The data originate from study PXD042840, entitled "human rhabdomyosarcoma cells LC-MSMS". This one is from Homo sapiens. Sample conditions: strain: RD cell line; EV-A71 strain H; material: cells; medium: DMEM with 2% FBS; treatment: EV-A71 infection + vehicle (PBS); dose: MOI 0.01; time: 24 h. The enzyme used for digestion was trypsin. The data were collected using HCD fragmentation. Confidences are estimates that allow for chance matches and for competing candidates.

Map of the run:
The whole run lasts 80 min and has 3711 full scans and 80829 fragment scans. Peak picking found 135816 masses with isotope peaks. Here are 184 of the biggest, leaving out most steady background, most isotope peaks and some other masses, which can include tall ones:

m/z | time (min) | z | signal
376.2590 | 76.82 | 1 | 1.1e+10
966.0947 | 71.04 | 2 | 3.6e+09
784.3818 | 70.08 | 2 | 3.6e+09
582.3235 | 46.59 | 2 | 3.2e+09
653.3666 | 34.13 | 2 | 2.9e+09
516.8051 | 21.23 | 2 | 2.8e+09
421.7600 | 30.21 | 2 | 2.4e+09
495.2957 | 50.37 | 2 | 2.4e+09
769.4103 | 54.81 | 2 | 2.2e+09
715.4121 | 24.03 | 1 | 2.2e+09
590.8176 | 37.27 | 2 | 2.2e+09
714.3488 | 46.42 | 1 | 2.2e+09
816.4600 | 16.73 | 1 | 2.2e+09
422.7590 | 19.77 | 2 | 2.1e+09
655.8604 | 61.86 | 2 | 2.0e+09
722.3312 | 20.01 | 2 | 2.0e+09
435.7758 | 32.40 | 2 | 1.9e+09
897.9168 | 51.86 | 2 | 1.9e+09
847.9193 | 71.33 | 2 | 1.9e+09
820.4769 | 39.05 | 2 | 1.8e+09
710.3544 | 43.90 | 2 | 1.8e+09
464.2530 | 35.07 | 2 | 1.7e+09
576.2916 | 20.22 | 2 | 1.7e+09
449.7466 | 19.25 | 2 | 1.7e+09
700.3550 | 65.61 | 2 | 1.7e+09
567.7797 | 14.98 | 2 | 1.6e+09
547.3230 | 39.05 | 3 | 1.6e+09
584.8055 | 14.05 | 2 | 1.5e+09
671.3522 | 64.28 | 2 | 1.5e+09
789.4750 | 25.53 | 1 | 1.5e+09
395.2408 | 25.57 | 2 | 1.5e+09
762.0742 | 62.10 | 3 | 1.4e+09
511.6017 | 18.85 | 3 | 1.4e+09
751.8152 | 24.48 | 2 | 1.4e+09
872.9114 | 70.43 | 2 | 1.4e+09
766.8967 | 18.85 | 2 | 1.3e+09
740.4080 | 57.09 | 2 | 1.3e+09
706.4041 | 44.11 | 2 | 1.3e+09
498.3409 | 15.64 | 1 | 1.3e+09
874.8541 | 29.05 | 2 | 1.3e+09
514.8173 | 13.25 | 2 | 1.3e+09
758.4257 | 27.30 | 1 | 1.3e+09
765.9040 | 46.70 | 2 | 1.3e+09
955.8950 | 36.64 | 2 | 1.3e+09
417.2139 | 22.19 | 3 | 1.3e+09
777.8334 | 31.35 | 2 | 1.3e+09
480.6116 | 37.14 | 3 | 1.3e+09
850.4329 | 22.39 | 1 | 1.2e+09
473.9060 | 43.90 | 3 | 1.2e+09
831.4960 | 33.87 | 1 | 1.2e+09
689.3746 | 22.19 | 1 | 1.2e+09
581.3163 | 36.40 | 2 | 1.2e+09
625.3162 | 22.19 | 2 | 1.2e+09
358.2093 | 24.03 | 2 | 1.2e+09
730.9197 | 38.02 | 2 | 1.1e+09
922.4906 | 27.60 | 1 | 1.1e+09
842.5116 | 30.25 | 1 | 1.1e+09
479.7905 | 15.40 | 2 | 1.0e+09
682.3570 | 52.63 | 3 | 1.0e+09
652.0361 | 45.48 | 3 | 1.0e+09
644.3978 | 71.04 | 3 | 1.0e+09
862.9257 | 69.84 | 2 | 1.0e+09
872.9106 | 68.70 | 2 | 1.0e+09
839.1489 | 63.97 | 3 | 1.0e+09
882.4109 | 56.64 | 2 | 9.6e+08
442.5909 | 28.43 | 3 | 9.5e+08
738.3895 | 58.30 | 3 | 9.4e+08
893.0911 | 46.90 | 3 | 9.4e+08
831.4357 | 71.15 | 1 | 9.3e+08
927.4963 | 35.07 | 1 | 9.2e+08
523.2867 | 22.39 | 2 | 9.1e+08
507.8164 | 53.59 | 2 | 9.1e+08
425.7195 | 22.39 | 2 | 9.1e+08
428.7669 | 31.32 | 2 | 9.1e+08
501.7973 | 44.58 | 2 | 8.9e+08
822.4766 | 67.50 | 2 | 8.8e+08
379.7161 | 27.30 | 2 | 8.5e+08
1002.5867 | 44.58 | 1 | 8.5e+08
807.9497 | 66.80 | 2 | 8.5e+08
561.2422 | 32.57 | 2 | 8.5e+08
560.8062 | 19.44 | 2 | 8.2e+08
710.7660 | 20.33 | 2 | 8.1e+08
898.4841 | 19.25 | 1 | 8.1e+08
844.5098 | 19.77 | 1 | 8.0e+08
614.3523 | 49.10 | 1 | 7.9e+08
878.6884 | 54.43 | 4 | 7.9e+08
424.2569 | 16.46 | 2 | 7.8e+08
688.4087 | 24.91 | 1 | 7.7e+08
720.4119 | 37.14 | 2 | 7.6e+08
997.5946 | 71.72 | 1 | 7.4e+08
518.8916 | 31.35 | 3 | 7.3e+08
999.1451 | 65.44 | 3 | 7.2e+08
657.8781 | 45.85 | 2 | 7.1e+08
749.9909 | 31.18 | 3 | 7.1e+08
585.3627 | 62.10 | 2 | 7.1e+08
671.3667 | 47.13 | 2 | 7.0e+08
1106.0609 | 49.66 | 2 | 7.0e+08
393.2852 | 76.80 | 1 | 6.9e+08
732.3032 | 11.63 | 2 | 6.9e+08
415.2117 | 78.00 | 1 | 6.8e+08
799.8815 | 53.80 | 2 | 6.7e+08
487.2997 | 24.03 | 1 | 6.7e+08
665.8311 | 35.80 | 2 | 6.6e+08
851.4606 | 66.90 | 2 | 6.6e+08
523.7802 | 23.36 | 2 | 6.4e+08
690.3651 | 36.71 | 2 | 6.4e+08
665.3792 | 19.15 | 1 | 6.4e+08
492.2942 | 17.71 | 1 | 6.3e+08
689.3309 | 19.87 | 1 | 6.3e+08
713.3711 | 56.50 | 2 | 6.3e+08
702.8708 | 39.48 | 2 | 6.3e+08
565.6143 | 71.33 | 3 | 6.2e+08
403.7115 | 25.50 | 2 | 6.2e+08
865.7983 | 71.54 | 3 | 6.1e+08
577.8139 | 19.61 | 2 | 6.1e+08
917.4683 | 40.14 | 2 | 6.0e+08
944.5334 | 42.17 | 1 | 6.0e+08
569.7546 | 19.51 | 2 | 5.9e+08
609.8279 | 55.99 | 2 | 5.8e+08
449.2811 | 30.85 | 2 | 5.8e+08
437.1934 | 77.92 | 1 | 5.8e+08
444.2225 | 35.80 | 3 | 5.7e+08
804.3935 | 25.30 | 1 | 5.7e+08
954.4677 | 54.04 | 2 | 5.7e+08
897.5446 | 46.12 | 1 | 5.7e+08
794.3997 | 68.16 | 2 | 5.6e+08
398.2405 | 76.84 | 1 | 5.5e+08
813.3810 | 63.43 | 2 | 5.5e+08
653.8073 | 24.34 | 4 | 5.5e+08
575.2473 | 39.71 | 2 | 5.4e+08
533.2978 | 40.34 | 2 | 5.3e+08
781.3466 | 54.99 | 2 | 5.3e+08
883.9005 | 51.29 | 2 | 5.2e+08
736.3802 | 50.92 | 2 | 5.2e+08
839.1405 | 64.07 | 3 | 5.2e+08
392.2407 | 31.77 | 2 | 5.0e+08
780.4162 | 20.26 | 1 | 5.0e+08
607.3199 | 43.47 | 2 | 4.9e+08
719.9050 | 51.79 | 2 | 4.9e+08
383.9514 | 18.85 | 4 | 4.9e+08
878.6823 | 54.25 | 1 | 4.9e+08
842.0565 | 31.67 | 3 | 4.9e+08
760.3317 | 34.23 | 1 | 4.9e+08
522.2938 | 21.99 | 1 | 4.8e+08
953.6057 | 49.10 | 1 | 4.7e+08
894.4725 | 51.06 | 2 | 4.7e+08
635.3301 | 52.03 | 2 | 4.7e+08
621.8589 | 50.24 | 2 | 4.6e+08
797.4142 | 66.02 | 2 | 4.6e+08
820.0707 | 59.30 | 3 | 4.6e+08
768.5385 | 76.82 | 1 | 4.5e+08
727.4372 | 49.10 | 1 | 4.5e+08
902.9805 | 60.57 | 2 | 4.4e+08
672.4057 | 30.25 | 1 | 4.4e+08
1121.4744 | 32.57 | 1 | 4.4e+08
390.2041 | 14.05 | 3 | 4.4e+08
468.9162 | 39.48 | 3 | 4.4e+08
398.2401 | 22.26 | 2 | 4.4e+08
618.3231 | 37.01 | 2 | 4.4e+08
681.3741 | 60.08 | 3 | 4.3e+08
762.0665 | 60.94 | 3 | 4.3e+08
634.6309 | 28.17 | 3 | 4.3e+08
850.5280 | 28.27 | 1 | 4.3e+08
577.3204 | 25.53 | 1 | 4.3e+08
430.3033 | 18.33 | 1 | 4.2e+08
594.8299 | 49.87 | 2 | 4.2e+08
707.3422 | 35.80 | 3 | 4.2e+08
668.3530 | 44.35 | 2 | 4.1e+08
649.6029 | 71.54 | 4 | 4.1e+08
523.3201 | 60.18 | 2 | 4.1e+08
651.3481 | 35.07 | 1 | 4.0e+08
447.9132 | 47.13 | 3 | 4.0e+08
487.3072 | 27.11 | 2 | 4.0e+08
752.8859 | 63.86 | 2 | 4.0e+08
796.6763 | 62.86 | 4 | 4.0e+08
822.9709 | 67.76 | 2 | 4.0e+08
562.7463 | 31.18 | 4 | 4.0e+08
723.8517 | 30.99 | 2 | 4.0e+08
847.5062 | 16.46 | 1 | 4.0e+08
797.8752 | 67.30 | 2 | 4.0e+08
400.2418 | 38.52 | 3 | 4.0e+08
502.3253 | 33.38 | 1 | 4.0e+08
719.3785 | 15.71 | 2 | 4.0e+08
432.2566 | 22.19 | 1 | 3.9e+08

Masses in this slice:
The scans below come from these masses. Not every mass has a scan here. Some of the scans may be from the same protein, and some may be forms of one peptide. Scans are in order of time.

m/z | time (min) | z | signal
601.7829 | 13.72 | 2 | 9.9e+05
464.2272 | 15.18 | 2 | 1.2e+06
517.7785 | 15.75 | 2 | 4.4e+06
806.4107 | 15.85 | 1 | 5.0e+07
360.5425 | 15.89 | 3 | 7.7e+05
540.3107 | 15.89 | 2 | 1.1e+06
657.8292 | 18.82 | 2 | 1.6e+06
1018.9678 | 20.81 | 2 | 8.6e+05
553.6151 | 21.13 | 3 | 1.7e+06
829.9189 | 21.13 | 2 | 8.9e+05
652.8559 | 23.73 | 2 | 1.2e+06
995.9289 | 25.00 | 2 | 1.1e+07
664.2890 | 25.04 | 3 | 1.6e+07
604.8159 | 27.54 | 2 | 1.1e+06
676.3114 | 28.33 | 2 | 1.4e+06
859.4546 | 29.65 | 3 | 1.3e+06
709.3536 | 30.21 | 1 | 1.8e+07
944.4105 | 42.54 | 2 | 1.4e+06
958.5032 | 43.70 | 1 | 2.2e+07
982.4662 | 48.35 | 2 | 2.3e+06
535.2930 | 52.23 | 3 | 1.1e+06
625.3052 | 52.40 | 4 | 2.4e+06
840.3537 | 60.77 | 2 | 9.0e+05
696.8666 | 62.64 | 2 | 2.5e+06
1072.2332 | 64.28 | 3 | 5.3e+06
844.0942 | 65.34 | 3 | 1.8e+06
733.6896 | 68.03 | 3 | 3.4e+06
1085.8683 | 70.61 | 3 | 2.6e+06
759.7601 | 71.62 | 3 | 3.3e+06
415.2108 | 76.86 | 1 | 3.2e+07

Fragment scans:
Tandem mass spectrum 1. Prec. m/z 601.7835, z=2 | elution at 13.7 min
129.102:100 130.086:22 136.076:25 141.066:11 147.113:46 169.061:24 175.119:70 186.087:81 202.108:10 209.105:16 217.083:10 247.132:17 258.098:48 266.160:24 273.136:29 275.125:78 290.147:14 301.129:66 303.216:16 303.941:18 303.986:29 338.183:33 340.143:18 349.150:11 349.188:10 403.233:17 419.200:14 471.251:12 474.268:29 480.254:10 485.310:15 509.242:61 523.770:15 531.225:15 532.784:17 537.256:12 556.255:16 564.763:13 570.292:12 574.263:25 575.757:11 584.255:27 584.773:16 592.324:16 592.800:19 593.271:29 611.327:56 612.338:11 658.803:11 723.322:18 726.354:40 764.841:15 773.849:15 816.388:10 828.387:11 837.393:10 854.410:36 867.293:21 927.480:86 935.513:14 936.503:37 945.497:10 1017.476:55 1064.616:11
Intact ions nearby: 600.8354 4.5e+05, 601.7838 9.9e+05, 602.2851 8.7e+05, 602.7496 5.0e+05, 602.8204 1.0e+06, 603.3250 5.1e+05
First choice: GQYQDHAIDR - very high, 99%
Protein: Scaffold attachment factor B2 (SAFB2, Q14151)
Identified fragments:
ion	m/z
b2	186.087
y1	175.119
y8²⁺	509.242
y5	611.327
y8	1017.476
y6	726.354
y7	854.410
parent-NH3²⁺	593.271
y4	474.268
immonium Y	136.076
b2-NH3	169.061
y3	403.233
y7-NH3²⁺	419.200
y2	290.147
y9-NH3²⁺	564.763
b3	349.150
y7-NH3	837.393

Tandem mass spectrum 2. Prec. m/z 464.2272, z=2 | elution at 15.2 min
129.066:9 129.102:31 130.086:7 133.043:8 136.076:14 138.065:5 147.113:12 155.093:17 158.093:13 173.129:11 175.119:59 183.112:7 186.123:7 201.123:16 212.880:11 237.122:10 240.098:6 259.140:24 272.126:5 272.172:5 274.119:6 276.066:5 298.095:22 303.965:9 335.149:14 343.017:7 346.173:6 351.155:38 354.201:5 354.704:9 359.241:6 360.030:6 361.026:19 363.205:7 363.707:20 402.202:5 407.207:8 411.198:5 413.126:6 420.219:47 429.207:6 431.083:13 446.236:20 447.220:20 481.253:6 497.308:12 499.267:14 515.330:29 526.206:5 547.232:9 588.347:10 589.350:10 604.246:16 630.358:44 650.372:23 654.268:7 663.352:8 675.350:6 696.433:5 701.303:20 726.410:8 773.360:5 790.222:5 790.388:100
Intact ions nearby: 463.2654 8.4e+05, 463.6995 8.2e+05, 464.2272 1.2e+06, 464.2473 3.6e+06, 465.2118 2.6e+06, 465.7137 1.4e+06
First choice: HC[Carbamidomethyl]DLQVR - high, 90% or HC[Carbamidomethyl]DNLLR - very low, 5%
The evidence is split between these peptides.
Protein: Eukaryotic translation initiation factor 3 subunit A (EIF3A, Q14152)
Identified fragments (best match):
ion	m/z
y6	790.388
y1	175.119
y5	630.358
y4	515.330
b2	298.095
y1-NH3	158.093
immonium C(cam)	133.043
b5	654.268
b3	413.126
y6-NH3	773.360
b4	526.206

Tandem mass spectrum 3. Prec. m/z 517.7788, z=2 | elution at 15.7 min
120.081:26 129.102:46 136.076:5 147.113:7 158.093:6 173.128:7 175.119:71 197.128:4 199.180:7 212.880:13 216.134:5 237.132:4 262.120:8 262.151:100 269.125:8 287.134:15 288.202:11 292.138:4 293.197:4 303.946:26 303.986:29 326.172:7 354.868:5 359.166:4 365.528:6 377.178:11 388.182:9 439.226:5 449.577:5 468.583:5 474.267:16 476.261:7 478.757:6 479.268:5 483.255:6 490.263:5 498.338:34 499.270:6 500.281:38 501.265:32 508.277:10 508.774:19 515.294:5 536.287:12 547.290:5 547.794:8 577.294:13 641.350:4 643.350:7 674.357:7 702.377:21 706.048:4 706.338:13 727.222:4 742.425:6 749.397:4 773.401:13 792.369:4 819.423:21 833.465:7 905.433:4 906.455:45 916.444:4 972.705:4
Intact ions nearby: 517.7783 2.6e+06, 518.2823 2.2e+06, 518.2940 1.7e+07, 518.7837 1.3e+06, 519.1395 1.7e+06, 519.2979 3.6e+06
First choice: KSLESIN[Deamidated]SR - very high, 99%
Protein: Large ribosomal subunit protein eL30 (RPL30, P62888)
Identified fragments:
ion	m/z
y2	262.151
y1	175.119
y8	906.455
y7	819.423
parent-H2O²⁺	508.774
y5	577.294
b7	773.401
y6	706.338
y3	377.178
y1-NH3	158.093
y4	490.263
b2	216.134
b6-NH3	641.350
y3-H2O	359.166

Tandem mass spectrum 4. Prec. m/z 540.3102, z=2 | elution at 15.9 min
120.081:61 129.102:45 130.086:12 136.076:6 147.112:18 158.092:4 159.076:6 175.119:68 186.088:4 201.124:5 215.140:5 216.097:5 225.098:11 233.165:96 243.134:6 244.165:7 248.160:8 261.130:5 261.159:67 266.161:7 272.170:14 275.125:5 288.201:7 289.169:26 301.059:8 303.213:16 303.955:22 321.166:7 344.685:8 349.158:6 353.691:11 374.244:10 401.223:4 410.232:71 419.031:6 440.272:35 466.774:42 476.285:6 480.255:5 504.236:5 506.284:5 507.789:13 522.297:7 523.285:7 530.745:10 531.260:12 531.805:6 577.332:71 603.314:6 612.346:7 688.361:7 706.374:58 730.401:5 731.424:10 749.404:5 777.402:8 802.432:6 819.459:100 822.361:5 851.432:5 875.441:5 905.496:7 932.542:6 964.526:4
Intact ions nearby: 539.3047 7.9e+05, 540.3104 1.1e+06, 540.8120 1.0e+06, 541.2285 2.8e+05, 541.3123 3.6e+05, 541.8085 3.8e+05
First choice: FLLEHHKR - very high, 99%
Protein: DCN1-like protein 1 (DCUN1D1, Q96GG9)
Identified fragments:
ion	m/z
y6	819.459
a2	233.165
y6²⁺	410.232
y4	577.332
y1	175.119
b2	261.159
immonium F	120.081
y5	706.374
y7²⁺	466.774
y3	440.272
y4²⁺	289.169
y2	303.213
y5²⁺	353.691
b3	374.244
b6	777.402
y5-H2O²⁺	344.685
y5-H2O	688.361
int(HK)	266.161
b7	905.496
y6-NH3	802.432
y7	932.542
int(LE)	243.134
a6	749.404
int(LE-CO)	215.140
int(HH)	275.125
y1-NH3	158.092
y6-H2O²⁺	401.223

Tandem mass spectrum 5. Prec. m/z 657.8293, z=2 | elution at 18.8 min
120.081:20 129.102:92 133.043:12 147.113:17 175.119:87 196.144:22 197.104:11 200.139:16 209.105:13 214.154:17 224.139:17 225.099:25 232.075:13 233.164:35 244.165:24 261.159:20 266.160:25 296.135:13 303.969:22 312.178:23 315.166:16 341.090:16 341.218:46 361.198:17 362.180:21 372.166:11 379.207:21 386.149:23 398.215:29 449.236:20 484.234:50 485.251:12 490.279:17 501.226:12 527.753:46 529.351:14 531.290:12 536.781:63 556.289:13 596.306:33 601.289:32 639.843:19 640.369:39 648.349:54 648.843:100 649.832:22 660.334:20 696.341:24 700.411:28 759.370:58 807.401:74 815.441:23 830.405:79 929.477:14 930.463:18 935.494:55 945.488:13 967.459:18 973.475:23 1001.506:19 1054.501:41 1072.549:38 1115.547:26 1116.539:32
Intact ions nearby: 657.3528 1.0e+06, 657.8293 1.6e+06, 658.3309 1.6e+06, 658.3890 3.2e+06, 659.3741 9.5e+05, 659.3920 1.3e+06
First choice: IFSHAYFHHR - very high, 99%
Protein: MOB-like protein phocein (MOB4, Q9Y3A3)
Identified fragments:
ion	m/z
y1	175.119
y6	830.405
y5	759.370
y7²⁺	484.234
y8²⁺	527.753
y8	1054.501
a2	233.164
y4	596.306
y9²⁺	601.289
y2	312.178
immonium F	120.081
y3	449.236
b2	261.159
y7	967.459
b5	556.289
int(SHA)	296.135
b4	485.251
int(FSH)	372.166

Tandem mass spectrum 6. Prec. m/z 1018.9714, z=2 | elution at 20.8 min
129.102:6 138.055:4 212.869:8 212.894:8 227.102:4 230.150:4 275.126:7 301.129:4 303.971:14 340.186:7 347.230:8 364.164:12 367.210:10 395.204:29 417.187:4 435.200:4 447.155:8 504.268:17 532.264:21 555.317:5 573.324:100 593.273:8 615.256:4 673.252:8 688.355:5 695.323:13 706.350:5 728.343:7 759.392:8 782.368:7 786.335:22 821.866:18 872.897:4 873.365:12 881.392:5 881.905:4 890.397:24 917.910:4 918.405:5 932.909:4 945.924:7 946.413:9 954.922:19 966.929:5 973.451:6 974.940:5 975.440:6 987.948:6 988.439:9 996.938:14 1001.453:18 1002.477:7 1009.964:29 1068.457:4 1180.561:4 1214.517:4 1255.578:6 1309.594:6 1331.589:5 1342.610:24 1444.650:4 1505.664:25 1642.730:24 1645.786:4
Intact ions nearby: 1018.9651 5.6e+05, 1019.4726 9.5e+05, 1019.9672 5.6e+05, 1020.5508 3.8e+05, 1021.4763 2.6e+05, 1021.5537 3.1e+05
First choice: TGVHHYSGNNIELGTAC[Carbamidomethyl]GK, carrying a sodium ion in place of a proton (+21.982 Da) at an undetermined site - high, 90%
Protein: Large ribosomal subunit protein eL30 (RPL30, P62888)
Identified fragments:
ion	m/z
b4	395.204
parent-H2O²⁺	1009.964
y14	1505.664
y13	1342.610
y15	1642.730
y16²⁺	890.397
b5	532.264
y15²⁺	821.866
a5	504.268
b6	695.323
y3	364.164
a4	367.210
y6	593.273
b18²⁺	945.924
int(HH)	275.126
b7	782.368
y12	1255.578
y1-H2O	129.102
y7	706.350
y7-H2O	688.355
y16-H2O²⁺	881.392
b12	1331.589
b13	1444.650
y4	435.200
int(HY)	301.129
a3	230.150
b11	1180.561

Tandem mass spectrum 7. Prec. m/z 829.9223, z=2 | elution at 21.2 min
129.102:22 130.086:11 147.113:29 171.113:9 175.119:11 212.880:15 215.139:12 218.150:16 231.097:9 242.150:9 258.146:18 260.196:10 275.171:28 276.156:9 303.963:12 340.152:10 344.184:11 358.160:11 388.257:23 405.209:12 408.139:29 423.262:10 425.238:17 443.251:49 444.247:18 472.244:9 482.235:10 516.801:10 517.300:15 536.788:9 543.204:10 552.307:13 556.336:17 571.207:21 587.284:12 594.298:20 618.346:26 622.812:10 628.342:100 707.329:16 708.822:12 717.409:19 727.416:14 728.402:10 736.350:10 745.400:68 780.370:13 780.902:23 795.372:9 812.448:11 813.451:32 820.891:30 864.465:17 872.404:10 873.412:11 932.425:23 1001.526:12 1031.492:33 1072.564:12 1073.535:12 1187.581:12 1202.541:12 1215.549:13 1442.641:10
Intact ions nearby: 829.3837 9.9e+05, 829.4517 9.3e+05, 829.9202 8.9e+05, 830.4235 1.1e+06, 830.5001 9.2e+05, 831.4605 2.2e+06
First choice: VGSLDN[Deamidated]AHHVPGGGNVK - very high, 99%
Protein: Microtubule-associated protein 2 (MAP2, P11137)
Identified fragments:
ion	m/z
y7	628.342
b10	1031.492
y1	147.113
b9	932.425
a2	129.102
y12²⁺	594.298
int(GSL)	258.146
a5	444.247
y9	864.465
b15²⁺	707.329
y8	727.416
y16²⁺	780.370
y11	1072.564
y12	1187.581
y10	1001.526
y1-NH3	130.086
int(PGGGNV)	482.235
b8	795.372
y11²⁺	536.788
b5	472.244

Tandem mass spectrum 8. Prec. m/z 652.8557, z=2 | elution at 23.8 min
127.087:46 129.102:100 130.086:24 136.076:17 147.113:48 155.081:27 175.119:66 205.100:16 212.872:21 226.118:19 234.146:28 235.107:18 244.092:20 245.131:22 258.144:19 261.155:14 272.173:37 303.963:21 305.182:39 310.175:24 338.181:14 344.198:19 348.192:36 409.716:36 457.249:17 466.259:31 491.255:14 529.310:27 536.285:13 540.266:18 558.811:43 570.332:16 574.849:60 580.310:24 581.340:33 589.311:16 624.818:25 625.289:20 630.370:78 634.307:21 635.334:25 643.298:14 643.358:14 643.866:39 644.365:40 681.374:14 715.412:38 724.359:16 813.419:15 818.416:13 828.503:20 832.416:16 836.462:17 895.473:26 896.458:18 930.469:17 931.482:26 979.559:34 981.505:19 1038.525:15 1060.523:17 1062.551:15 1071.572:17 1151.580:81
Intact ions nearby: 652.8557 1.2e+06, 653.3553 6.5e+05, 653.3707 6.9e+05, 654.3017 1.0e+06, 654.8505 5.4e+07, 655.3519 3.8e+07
First choice: STHGLEVPLSHK - high, 90%
Protein: tRNA wybutosine-synthesizing protein 3 homolog (TYW3, Q6IPR3)
Identified fragments:
ion	m/z
y1-H2O	129.102
y1	147.113
y10²⁺	558.811
y9	979.559
y5	581.340
y1-NH3	130.086
b6	625.289
b7	724.359

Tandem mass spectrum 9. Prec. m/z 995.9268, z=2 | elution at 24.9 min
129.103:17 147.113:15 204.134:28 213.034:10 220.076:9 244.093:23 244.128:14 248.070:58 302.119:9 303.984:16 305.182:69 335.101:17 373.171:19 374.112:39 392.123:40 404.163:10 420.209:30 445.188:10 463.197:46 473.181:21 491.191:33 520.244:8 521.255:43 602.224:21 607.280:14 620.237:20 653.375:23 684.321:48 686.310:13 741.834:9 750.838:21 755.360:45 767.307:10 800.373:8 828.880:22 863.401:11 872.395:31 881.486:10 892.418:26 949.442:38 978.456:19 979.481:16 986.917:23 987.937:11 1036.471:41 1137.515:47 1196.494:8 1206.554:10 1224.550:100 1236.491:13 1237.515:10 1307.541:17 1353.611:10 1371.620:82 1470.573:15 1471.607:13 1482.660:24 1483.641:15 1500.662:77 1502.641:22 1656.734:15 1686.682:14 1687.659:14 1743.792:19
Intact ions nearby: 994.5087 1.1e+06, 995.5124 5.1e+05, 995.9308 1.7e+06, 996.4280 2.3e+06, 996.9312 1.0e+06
First choice: SC[Carbamidomethyl]SGVEFSTSGHAYTDTGK - very high, 99%
Protein: Non-selective voltage-gated ion channel VDAC3 (VDAC3, Q9Y277)
Identified fragments:
ion	m/z
y12	1224.550
y13	1371.620
y14	1500.662
y3	305.182
b2	248.070
y6	684.321
y11	1137.515
a5	463.197
y7	755.360
y5	521.255
y10	1036.471
b4	392.123
b4-H2O	374.112
y9	949.442
b5	491.191
y17²⁺	872.395
y4	420.209
y2	204.134
y8	892.418
y14-H2O	1482.660
parent-H2O²⁺	986.917
y16²⁺	828.880
b5-H2O	473.181
b6-H2O	602.224
y14²⁺	750.838
b6	620.237
int(SGVE)	373.171
y17	1743.792
b13	1307.541
y1-H2O	129.103
b3	335.101
y1	147.113
y16	1656.734
y14-NH3	1483.641
b14	1470.573
b16	1686.682
int(SGV)	244.128
b12	1236.491
y13²⁺	686.310
y17-H2O²⁺	863.401
y13-H2O	1353.611
y12-H2O	1206.554
int(C[Carbamidomethyl]SGV)	404.163
b7	767.307
a2	220.076
y14-H2O²⁺	741.834
y15²⁺	800.373

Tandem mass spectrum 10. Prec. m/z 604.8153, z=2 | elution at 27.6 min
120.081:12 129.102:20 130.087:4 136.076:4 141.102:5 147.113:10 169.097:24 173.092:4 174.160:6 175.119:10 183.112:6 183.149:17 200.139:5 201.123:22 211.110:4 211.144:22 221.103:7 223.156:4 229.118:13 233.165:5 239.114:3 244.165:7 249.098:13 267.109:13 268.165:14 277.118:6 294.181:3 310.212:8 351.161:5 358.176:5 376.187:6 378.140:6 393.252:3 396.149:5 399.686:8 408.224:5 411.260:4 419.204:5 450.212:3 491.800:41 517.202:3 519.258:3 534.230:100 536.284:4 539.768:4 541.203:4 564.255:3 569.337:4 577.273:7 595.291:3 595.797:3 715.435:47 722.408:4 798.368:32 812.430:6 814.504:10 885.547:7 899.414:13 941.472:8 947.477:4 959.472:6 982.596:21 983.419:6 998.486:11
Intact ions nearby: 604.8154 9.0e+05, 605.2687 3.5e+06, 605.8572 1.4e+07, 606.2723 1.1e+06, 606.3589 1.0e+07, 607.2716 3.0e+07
First choice: PLVTPHTQC[Carbamidomethyl]R - very high, 99%
Protein: 26S proteasome regulatory subunit 4 (PSMC1, P62191)
Identified fragments:
ion	m/z
y6	798.368
b2	211.144
a2	183.149
y7	899.414
y8	998.486
y1	175.119
y6²⁺	399.686
b3	310.212
y5²⁺	351.161
b4	411.260
y4	564.255
y7²⁺	450.212
b4-H2O	393.252

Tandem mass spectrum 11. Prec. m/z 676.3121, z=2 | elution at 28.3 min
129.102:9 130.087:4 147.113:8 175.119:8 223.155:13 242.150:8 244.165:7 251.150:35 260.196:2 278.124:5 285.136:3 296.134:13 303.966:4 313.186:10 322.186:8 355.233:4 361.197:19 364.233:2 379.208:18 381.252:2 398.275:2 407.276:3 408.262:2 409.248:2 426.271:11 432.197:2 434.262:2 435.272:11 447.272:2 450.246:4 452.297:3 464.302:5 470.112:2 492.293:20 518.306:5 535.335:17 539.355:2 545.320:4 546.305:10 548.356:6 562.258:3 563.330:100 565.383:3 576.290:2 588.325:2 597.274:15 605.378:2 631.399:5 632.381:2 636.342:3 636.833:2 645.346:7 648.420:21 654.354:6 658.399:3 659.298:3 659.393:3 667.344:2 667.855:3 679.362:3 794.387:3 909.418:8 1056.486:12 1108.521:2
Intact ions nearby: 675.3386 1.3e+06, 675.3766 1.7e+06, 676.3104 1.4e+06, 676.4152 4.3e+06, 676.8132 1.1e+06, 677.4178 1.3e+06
First choice: SAHFDDSSASSLK - high, 90%
Protein: Core histone macro-H2A.2 (MACROH2A2, Q9P0M6)
Identified fragments:
ion	m/z
y11²⁺	597.274
b3	296.134
y10	1056.486
y1-H2O	129.102
y9	909.418
y1	147.113
b3-H2O	278.124
y1-NH3	130.087
y7	679.362
y8	794.387
y2	260.196
y4	434.262

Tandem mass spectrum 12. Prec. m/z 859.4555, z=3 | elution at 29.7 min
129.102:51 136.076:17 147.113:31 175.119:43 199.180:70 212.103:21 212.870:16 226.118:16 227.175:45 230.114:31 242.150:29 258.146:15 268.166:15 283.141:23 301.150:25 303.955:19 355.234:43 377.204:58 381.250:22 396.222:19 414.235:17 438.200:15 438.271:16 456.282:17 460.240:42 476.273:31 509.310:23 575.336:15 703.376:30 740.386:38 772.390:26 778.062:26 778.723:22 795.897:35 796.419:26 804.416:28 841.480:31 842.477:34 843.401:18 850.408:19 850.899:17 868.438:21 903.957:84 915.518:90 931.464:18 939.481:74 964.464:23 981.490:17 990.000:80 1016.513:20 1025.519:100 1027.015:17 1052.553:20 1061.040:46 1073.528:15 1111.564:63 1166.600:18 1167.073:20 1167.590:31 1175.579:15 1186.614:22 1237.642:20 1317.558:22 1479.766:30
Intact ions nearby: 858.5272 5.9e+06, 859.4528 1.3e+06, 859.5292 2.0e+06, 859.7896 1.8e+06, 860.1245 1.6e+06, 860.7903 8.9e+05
First choice: LLQTAATAAQQGGQANHPTAAVVTEK - very high, 99%
Protein: Signal transducer and activator of transcription 3 (STAT3, P40763)
Identified fragments:
ion	m/z
y21²⁺	1025.519
y9	915.518
y18²⁺	903.957
y20²⁺	990.000
y19²⁺	939.481
a2	199.180
y23²⁺	1111.564
y3	377.204
y1-H2O	129.102
y22²⁺	1061.040
b2	227.175
b3	355.234
y15²⁺	740.386
y16-NH3²⁺	795.897
y1	147.113
int(QT)	230.114
b9	841.480
y4	476.273
y15	1479.766
int(LQ)	242.150
y16²⁺	804.416
int(QTA)	301.150
int(QTA-H2O)	283.141
b5-H2O	509.310
int(QT-H2O)	212.103
y17²⁺	868.438
y12	1237.642
y21-H2O²⁺	1016.513
y24-NH3²⁺	1167.073
y11	1166.600
b4	456.282
y20-NH3²⁺	981.490
int(LQTA)	414.235
b4-H2O	438.271
y2-H2O	258.146
y24²⁺	1175.579
y5	575.336

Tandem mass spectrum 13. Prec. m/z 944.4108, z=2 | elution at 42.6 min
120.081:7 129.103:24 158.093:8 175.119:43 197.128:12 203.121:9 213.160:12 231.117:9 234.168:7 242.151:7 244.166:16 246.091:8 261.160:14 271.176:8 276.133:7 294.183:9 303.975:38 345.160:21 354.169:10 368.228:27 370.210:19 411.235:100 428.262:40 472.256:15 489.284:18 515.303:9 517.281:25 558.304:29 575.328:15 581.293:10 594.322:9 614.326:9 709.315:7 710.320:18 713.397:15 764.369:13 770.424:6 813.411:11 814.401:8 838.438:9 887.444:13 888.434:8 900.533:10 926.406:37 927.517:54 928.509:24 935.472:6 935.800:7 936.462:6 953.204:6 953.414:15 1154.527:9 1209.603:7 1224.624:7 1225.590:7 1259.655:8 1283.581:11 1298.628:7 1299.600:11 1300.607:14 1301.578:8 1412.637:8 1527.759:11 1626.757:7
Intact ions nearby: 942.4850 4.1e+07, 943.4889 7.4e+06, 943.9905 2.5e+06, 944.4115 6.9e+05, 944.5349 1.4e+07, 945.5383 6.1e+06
First choice: VMNMEESNN[Deamidated]GSLSAEFK - moderate, 80% or VMNMEESN[Deamidated]NGSLSAEFK - very low, 10%
The doubt is over which residue is modified.
Protein: Signal transducer and activator of transcription 3 (STAT3, P40763)
Identified fragments (best match):
ion	m/z
y1-H2O	129.103
b3	345.160
y12	1283.581
y5	581.293
y8	838.438
y2	294.183
y11	1154.527
b2	231.117
a2	203.121
y13	1412.637
immonium F	120.081

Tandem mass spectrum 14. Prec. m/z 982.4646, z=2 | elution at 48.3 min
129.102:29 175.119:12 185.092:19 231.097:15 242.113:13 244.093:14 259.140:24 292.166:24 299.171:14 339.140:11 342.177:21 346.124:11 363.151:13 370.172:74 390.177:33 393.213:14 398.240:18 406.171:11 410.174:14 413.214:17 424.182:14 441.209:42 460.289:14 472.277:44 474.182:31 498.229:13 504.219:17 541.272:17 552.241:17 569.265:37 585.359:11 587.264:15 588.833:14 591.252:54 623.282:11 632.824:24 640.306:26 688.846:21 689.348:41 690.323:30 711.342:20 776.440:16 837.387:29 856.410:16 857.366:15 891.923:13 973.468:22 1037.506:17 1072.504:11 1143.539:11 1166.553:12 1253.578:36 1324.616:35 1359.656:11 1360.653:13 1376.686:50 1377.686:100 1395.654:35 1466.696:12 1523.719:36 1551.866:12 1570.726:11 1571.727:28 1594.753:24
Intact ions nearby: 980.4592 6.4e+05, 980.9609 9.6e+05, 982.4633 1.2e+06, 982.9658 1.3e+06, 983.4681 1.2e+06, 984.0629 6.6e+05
First choice: PSGQAGAAASESLFVSNHAY - very high, 99%
Protein: Fructose-bisphosphate aldolase A (ALDOA, P04075)
Identified fragments:
ion	m/z
b4	370.172
y5	591.252
b5	441.209
b7	569.265
y11	1253.578
y15	1523.719
y13	1395.654
y12	1324.616
y3	390.177
y6	690.323
y7	837.387
b8	640.306
y16	1594.753
a4	342.177
b9	711.342
b2	185.092
b7-NH3	552.241
y9	1037.506
y4	504.219
a5	413.214
a7	541.272
b18²⁺	856.410
b5-NH3	424.182
b6	498.229
b19²⁺	891.923
b3	242.113
y10	1166.553
y14	1466.696
b8-NH3	623.282
int(SNH)	339.140

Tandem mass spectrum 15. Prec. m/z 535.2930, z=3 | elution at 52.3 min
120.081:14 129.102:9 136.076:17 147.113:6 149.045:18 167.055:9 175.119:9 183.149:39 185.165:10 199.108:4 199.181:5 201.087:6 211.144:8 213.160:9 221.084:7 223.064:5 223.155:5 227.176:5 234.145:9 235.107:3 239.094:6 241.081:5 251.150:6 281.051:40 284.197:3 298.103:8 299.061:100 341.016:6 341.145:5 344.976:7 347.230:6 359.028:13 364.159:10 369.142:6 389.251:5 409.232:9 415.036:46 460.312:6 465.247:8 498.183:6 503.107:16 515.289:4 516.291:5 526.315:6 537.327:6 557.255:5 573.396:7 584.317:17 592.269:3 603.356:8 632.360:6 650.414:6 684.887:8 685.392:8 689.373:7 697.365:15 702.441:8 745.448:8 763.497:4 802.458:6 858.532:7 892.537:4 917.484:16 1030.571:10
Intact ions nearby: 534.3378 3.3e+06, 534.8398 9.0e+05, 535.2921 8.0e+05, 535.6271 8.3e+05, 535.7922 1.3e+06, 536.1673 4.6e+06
First choice: PIPEHIDIYHLTR - very high, 99%
Protein: ATP-binding cassette sub-family F member 2 (ABCF2, Q9UG63)
Identified fragments:
ion	m/z
a2	183.149
y9²⁺	584.317
immonium Y	136.076
y7	917.484
y11²⁺	697.365
int(PEH)	364.159
y8	1030.571
y1	175.119
y11³⁺	465.247
b2	211.144
y5	689.373
y4	526.315
y6	802.458
y3	389.251
int(PEHID)	592.269

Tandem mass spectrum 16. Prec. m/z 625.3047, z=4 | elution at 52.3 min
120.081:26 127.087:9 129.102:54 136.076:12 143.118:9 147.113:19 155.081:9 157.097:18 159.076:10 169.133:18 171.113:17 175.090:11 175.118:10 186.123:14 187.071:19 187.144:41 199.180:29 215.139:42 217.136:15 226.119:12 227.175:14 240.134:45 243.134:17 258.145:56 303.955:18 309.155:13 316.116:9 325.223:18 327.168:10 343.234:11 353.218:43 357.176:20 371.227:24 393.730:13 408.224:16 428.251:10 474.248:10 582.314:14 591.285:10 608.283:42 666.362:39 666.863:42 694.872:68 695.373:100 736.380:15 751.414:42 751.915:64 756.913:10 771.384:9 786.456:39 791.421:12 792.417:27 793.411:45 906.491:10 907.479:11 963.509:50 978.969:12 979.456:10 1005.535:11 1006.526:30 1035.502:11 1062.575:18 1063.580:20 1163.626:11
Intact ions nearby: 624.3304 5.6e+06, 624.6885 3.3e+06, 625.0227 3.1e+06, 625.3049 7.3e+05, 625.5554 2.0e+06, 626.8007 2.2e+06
First choice: LGEEAFFYHSNC[Carbamidomethyl]KEPGIAGLMK - low, 60%
Protein: Thymocyte nuclear protein 1 (THYN1, Q9P016), if the peptide is right
Identified fragments:
ion	m/z
y1-H2O	129.102
y8	786.456
immonium F	120.081
y1	147.113
b2	171.113
y8²⁺	393.730
immonium Y	136.076
y18²⁺	1035.502
y14²⁺	771.384
a2	143.118

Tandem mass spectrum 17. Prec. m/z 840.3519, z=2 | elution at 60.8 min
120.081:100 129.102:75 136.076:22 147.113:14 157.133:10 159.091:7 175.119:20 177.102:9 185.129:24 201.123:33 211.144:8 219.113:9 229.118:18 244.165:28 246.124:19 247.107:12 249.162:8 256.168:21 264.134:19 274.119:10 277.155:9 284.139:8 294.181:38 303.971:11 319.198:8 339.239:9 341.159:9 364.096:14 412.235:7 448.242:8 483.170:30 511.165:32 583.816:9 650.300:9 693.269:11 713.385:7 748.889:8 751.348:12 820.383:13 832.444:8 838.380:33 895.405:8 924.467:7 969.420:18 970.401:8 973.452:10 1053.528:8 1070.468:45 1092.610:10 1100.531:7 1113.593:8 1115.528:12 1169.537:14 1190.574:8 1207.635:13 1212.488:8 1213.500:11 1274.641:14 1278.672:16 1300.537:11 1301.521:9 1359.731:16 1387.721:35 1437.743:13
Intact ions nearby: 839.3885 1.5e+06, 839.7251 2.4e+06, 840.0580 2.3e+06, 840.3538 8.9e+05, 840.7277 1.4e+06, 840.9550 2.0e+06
First choice: C[Pyro-carbamidomethyl]YGFVTMSTSDEATK - moderate, 70%
Protein: Scaffold attachment factor B2 (SAFB2, Q14151), if the peptide is right
Identified fragments:
ion	m/z
immonium F	120.081
y1-H2O	129.102
y10	1070.468
y8	838.380
b4	511.165
a4	483.170
immonium Y	136.076
y9	969.420
y11	1169.537
y1	147.113
b3	364.096
y7	751.348
b6-H2O	693.269
y6	650.300
y4	448.242
y3	319.198

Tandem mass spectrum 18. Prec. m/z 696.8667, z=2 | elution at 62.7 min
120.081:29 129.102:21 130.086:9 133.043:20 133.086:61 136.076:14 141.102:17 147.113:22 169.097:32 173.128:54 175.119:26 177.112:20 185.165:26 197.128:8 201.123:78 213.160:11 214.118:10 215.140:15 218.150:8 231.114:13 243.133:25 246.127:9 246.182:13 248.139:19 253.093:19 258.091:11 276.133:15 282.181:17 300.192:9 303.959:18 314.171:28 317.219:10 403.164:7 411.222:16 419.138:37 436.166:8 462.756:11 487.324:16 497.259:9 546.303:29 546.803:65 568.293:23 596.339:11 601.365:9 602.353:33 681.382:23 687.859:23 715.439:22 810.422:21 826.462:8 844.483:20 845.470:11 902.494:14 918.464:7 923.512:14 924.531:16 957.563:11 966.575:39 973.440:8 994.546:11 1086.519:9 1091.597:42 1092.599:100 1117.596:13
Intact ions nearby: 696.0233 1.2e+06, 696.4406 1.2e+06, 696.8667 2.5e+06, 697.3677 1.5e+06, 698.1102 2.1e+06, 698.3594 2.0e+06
First choice: QFC[Carbamidomethyl]LELN[Deamidated]GLAVK - very high, 98%
Protein: MOB-like protein phocein (MOB4, Q9Y3A3)
Identified fragments:
ion	m/z
b3-NH3	419.138
y6	602.353
immonium F	120.081
parent-H2O²⁺	687.859
y7	715.439
y1	147.113
y1-H2O	129.102
y8	844.483
immonium C(cam)	133.043
a2	248.139
y5	487.324
b2	276.133
y2	246.182
y10	1117.596
y9	957.563
y3	317.219
y1-NH3	130.086
y3-NH3	300.192
b3	436.166
y8-H2O	826.462
int(C[Carbamidomethyl]LE)	403.164

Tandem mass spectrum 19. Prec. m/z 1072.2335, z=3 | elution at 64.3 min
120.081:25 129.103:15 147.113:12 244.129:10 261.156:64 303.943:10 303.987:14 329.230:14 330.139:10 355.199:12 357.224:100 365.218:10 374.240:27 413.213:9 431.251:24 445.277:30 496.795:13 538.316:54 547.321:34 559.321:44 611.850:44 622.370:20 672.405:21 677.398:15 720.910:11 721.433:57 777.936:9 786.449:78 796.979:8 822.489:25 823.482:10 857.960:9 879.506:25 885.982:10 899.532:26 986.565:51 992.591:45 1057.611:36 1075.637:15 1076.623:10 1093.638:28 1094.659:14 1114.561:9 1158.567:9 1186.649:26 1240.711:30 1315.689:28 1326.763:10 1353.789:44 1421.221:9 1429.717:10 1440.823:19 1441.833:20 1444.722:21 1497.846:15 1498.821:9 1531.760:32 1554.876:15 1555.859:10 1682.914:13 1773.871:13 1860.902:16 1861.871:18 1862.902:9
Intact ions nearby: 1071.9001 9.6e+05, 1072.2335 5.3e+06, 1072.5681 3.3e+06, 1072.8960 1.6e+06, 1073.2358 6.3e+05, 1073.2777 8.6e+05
First choice: RTVPPAVTGITFLSGGQSEEEASINLNAINK with an M+1 precursor - high, 90%
Protein: Fructose-bisphosphate aldolase A (ALDOA, P04075)
Identified fragments:
ion	m/z
b3	357.224
y7	786.449
y2	261.156
b7	721.433
b11-H2O²⁺	538.316
y9	986.565
b10	992.591
b12-H2O²⁺	611.850
b13	1353.789
y5	559.321
y10	1057.611
b11²⁺	547.321
y14	1531.760
y4	445.277
b12	1240.711
b11	1093.638
y12	1315.689
y3	374.240
y11	1186.649
y8	899.532
b9	879.506
b8	822.489
immonium F	120.081
b9-H2O²⁺	431.251
y6	672.405
y13	1444.722
b14 M+1	1441.833
b6	622.370
b14	1440.823
y18	1860.902
b13²⁺	677.398
y1-H2O	129.103
b11-H2O	1075.637
b16	1554.876
b15	1497.846
a3	329.230
b10²⁺	496.795
b17	1682.914
y17	1773.871
y1	147.113
b14²⁺	720.910
y2-NH3	244.129
b11-NH3	1076.623
int(SGGQ)	330.139
int(VPPA)	365.218
b22²⁺	1114.561
b16²⁺	777.936
int(NLNA)	413.213

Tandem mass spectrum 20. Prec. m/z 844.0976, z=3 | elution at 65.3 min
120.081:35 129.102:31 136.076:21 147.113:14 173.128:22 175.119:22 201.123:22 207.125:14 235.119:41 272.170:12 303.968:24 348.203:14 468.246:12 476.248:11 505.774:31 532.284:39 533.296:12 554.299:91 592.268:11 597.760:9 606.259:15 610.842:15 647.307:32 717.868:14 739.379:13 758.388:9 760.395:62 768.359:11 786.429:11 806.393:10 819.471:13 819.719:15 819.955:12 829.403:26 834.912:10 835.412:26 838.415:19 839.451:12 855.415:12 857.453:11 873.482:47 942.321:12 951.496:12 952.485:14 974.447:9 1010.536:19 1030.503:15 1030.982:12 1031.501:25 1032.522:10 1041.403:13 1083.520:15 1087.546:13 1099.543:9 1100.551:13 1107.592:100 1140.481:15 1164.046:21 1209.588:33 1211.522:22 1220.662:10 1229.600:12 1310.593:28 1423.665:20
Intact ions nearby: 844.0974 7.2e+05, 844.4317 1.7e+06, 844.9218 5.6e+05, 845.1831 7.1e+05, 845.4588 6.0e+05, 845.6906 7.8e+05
First choice: IHNKLEFPQIIYMDRYMYR - low, 60%
Protein: Ubiquitin carboxyl-terminal hydrolase 28 (USP28, Q96RU2), if the peptide is right
Identified fragments:
ion	m/z
b9	1107.592
b9²⁺	554.299
y3²⁺	235.119
immonium F	120.081
y9	1310.593
y1	175.119
immonium Y	136.076
y10	1423.665
parent-NH3³⁺	838.415
b10²⁺	610.842
y18³⁺	806.393
b10	1220.662

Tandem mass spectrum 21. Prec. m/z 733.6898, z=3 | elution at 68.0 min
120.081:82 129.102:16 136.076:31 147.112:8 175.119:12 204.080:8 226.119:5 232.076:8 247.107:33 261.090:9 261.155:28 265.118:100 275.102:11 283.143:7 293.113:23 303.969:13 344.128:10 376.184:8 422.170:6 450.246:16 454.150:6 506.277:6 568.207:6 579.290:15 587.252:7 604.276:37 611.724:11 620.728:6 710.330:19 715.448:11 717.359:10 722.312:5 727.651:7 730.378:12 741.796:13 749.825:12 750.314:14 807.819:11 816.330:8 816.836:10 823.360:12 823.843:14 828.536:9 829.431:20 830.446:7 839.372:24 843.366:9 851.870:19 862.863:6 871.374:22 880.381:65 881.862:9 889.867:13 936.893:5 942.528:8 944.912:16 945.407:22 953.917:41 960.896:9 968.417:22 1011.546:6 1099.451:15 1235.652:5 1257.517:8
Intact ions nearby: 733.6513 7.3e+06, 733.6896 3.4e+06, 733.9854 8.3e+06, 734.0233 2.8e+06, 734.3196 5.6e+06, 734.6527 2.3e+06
First choice: KTLNASDVLSAMEEMEFQR - very high, 99%
Protein: DNA polymerase epsilon subunit 3 (POLE3, Q9NRF9)
Identified fragments:
ion	m/z
immonium F	120.081
y6	839.372
y7	968.417
b8	829.431
y5	710.330
y3	450.246
y4	579.290
y8	1099.451
b7	730.378
y1	175.119
b9	942.528
y10	1257.517
b10-H2O²⁺	506.277
b10-H2O	1011.546

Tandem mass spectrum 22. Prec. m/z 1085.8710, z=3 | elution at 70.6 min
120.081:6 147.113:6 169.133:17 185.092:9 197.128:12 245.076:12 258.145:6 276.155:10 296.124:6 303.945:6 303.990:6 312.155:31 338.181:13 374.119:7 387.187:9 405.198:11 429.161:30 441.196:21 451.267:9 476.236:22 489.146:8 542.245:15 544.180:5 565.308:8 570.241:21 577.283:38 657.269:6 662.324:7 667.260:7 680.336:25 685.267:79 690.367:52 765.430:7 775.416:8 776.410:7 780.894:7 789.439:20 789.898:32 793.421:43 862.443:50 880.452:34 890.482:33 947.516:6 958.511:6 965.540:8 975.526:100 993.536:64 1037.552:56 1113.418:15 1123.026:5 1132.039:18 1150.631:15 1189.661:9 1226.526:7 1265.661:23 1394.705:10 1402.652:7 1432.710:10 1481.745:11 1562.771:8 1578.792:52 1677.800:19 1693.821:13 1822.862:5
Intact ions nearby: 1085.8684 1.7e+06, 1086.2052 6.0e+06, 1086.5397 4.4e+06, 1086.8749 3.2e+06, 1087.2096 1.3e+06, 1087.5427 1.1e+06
First choice: ISHLNDLSIPVDEEDPSEDIFTVLTAEEK - very high, 99%
Protein: Pseudouridylate synthase 7 homolog (PUS7, Q96PZ0)
Identified fragments:
ion	m/z
b9-H2O	975.526
int(PVDEED)	685.267
b9	993.536
y9	1037.552
y6	690.367
y14	1578.792
b8-H2O	862.443
b7	793.421
y5	577.283
b8	880.452
y8	890.482
y14²⁺	789.898
int(PVD)	312.155
int(EDPS)	429.161
b6	680.336
y11	1265.661
y4	476.236
int(PVDEE)	570.241
int(PVDE)	441.196
y7	789.439
b15	1677.800
y20²⁺	1132.039
int(PV-CO)	169.133
y10	1150.631
int(PSEDI)	542.245
y15	1693.821
b3	338.181
int(DE)	245.076
int(PV)	197.128
y13	1481.745
y3	405.198
y2	276.155
y12	1394.705
b11	1189.661
int(PS)	185.092
b4	451.267
y3-H2O	387.187
int(DEED)	489.146
a9	965.540
b7-H2O	775.416
b14	1562.771
b5	565.308
b6-H2O	662.324
a7	765.430
int(DEE)	374.119
y14-H2O²⁺	780.894
y1	147.113
y2-H2O	258.145
immonium F	120.081
y20-H2O²⁺	1123.026
y16	1822.862

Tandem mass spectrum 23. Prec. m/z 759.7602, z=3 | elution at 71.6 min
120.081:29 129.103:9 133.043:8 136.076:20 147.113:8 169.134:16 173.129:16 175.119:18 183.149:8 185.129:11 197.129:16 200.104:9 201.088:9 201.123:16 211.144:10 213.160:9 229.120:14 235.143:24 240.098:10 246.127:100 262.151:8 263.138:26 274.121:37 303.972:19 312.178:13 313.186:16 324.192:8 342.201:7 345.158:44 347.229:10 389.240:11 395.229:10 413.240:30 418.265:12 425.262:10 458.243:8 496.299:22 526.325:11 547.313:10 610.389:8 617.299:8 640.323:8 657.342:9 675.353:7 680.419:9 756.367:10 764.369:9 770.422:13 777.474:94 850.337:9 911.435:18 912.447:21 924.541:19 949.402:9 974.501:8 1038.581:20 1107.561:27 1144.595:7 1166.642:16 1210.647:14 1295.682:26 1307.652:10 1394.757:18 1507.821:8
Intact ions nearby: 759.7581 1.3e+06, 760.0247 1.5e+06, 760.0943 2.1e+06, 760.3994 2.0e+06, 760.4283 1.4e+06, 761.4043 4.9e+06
First choice: C[Carbamidomethyl]IALAQLLVEQNFPAIAIHR - very high, 99%
Protein: Spliceosome RNA helicase DDX39B (DDX39B, Q13838)
Identified fragments:
ion	m/z
a2	246.127
y7	777.474
b3	345.158
b2	274.121
immonium F	120.081
y11	1295.682
y4	496.299
y9	1038.581
y8	924.541
y1	175.119
y12	1394.757
int(VE-CO)	201.123
int(LAQ)	313.186
y10	1166.642
int(VE)	229.120
b7	770.422
y2	312.178
y7²⁺	389.240
int(IA)	185.129
y3	425.262
int(AQ)	200.104
y6	680.419
b6	657.342
int(LV)	213.160
b4	458.243
a1	133.043
int(LVE-H2O)	324.192
int(LVE)	342.201

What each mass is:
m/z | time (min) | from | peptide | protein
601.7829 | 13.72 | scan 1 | GQYQDHAIDR | SAFB2
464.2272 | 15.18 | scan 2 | HC[Carbamidomethyl]DLQVR | EIF3A
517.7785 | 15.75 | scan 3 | KSLESIN[Deamidated]SR | RPL30
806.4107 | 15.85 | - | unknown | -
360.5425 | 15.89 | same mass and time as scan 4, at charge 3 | FLLEHHKR | DCUN1D1
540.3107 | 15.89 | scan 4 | FLLEHHKR | DCUN1D1
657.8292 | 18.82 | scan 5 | IFSHAYFHHR | MOB4
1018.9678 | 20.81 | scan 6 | TGVHHYSGNNIELGTAC[Carbamidomethyl]GK plus a sodium ion in place of a proton (+21.982 Da), site not determined | RPL30
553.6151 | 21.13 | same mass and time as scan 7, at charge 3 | VGSLDN[Deamidated]AHHVPGGGNVK | MAP2
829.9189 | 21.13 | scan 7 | VGSLDN[Deamidated]AHHVPGGGNVK | MAP2
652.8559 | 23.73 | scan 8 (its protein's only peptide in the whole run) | STHGLEVPLSHK | TYW3 (rests on one peptide)
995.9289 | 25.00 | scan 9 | SC[Carbamidomethyl]SGVEFSTSGHAYTDTGK | VDAC3
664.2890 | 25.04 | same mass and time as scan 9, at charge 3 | SC[Carbamidomethyl]SGVEFSTSGHAYTDTGK | VDAC3
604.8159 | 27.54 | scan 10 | PLVTPHTQC[Carbamidomethyl]R | PSMC1
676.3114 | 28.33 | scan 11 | SAHFDDSSASSLK | MACROH2A2
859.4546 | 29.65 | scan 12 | LLQTAATAAQQGGQANHPTAAVVTEK | STAT3
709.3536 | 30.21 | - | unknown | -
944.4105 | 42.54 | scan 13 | VMNMEESNN[Deamidated]GSLSAEFK (site uncertain) | STAT3
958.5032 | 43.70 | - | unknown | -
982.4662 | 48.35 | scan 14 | PSGQAGAAASESLFVSNHAY | ALDOA
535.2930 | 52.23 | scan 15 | PIPEHIDIYHLTR | ABCF2
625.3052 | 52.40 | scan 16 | LGEEAFFYHSNC[Carbamidomethyl]KEPGIAGLMK (uncertain) | THYN1, if the peptide is right
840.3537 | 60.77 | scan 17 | C[Pyro-carbamidomethyl]YGFVTMSTSDEATK (uncertain) | SAFB2, if the peptide is right
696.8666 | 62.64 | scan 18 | QFC[Carbamidomethyl]LELN[Deamidated]GLAVK | MOB4
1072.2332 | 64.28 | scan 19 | RTVPPAVTGITFLSGGQSEEEASINLNAINK with an M+1 precursor | ALDOA
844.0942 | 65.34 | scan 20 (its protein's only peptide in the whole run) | IHNKLEFPQIIYMDRYMYR (uncertain) | USP28, if the peptide is right (rests on one peptide)
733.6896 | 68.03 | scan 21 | KTLNASDVLSAMEEMEFQR | POLE3
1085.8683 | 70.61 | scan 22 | ISHLNDLSIPVDEEDPSEDIFTVLTAEEK | PUS7
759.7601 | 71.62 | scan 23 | C[Carbamidomethyl]IALAQLLVEQNFPAIAIHR | DDX39B
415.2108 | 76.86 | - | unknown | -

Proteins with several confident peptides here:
- Scans 3 and 6: 2 peptides of Large ribosomal subunit protein eL30 (RPL30, P62888). These scans cover residues 9-17 and 69-87 of its 115 residues.
- Scans 5 and 18: 2 peptides of MOB-like protein phocein (MOB4, Q9Y3A3). These scans cover residues 76-87 and 166-175 of its 225 residues.
- Scans 12 and 13: 2 peptides of Signal transducer and activator of transcription 3 (STAT3, P40763). These scans cover residues 115-140 and 393-409 of its 770 residues.
- Scans 14 and 19: 2 peptides of Fructose-bisphosphate aldolase A (ALDOA, P04075). These scans cover residues 259-289 and 345-364 of its 364 residues.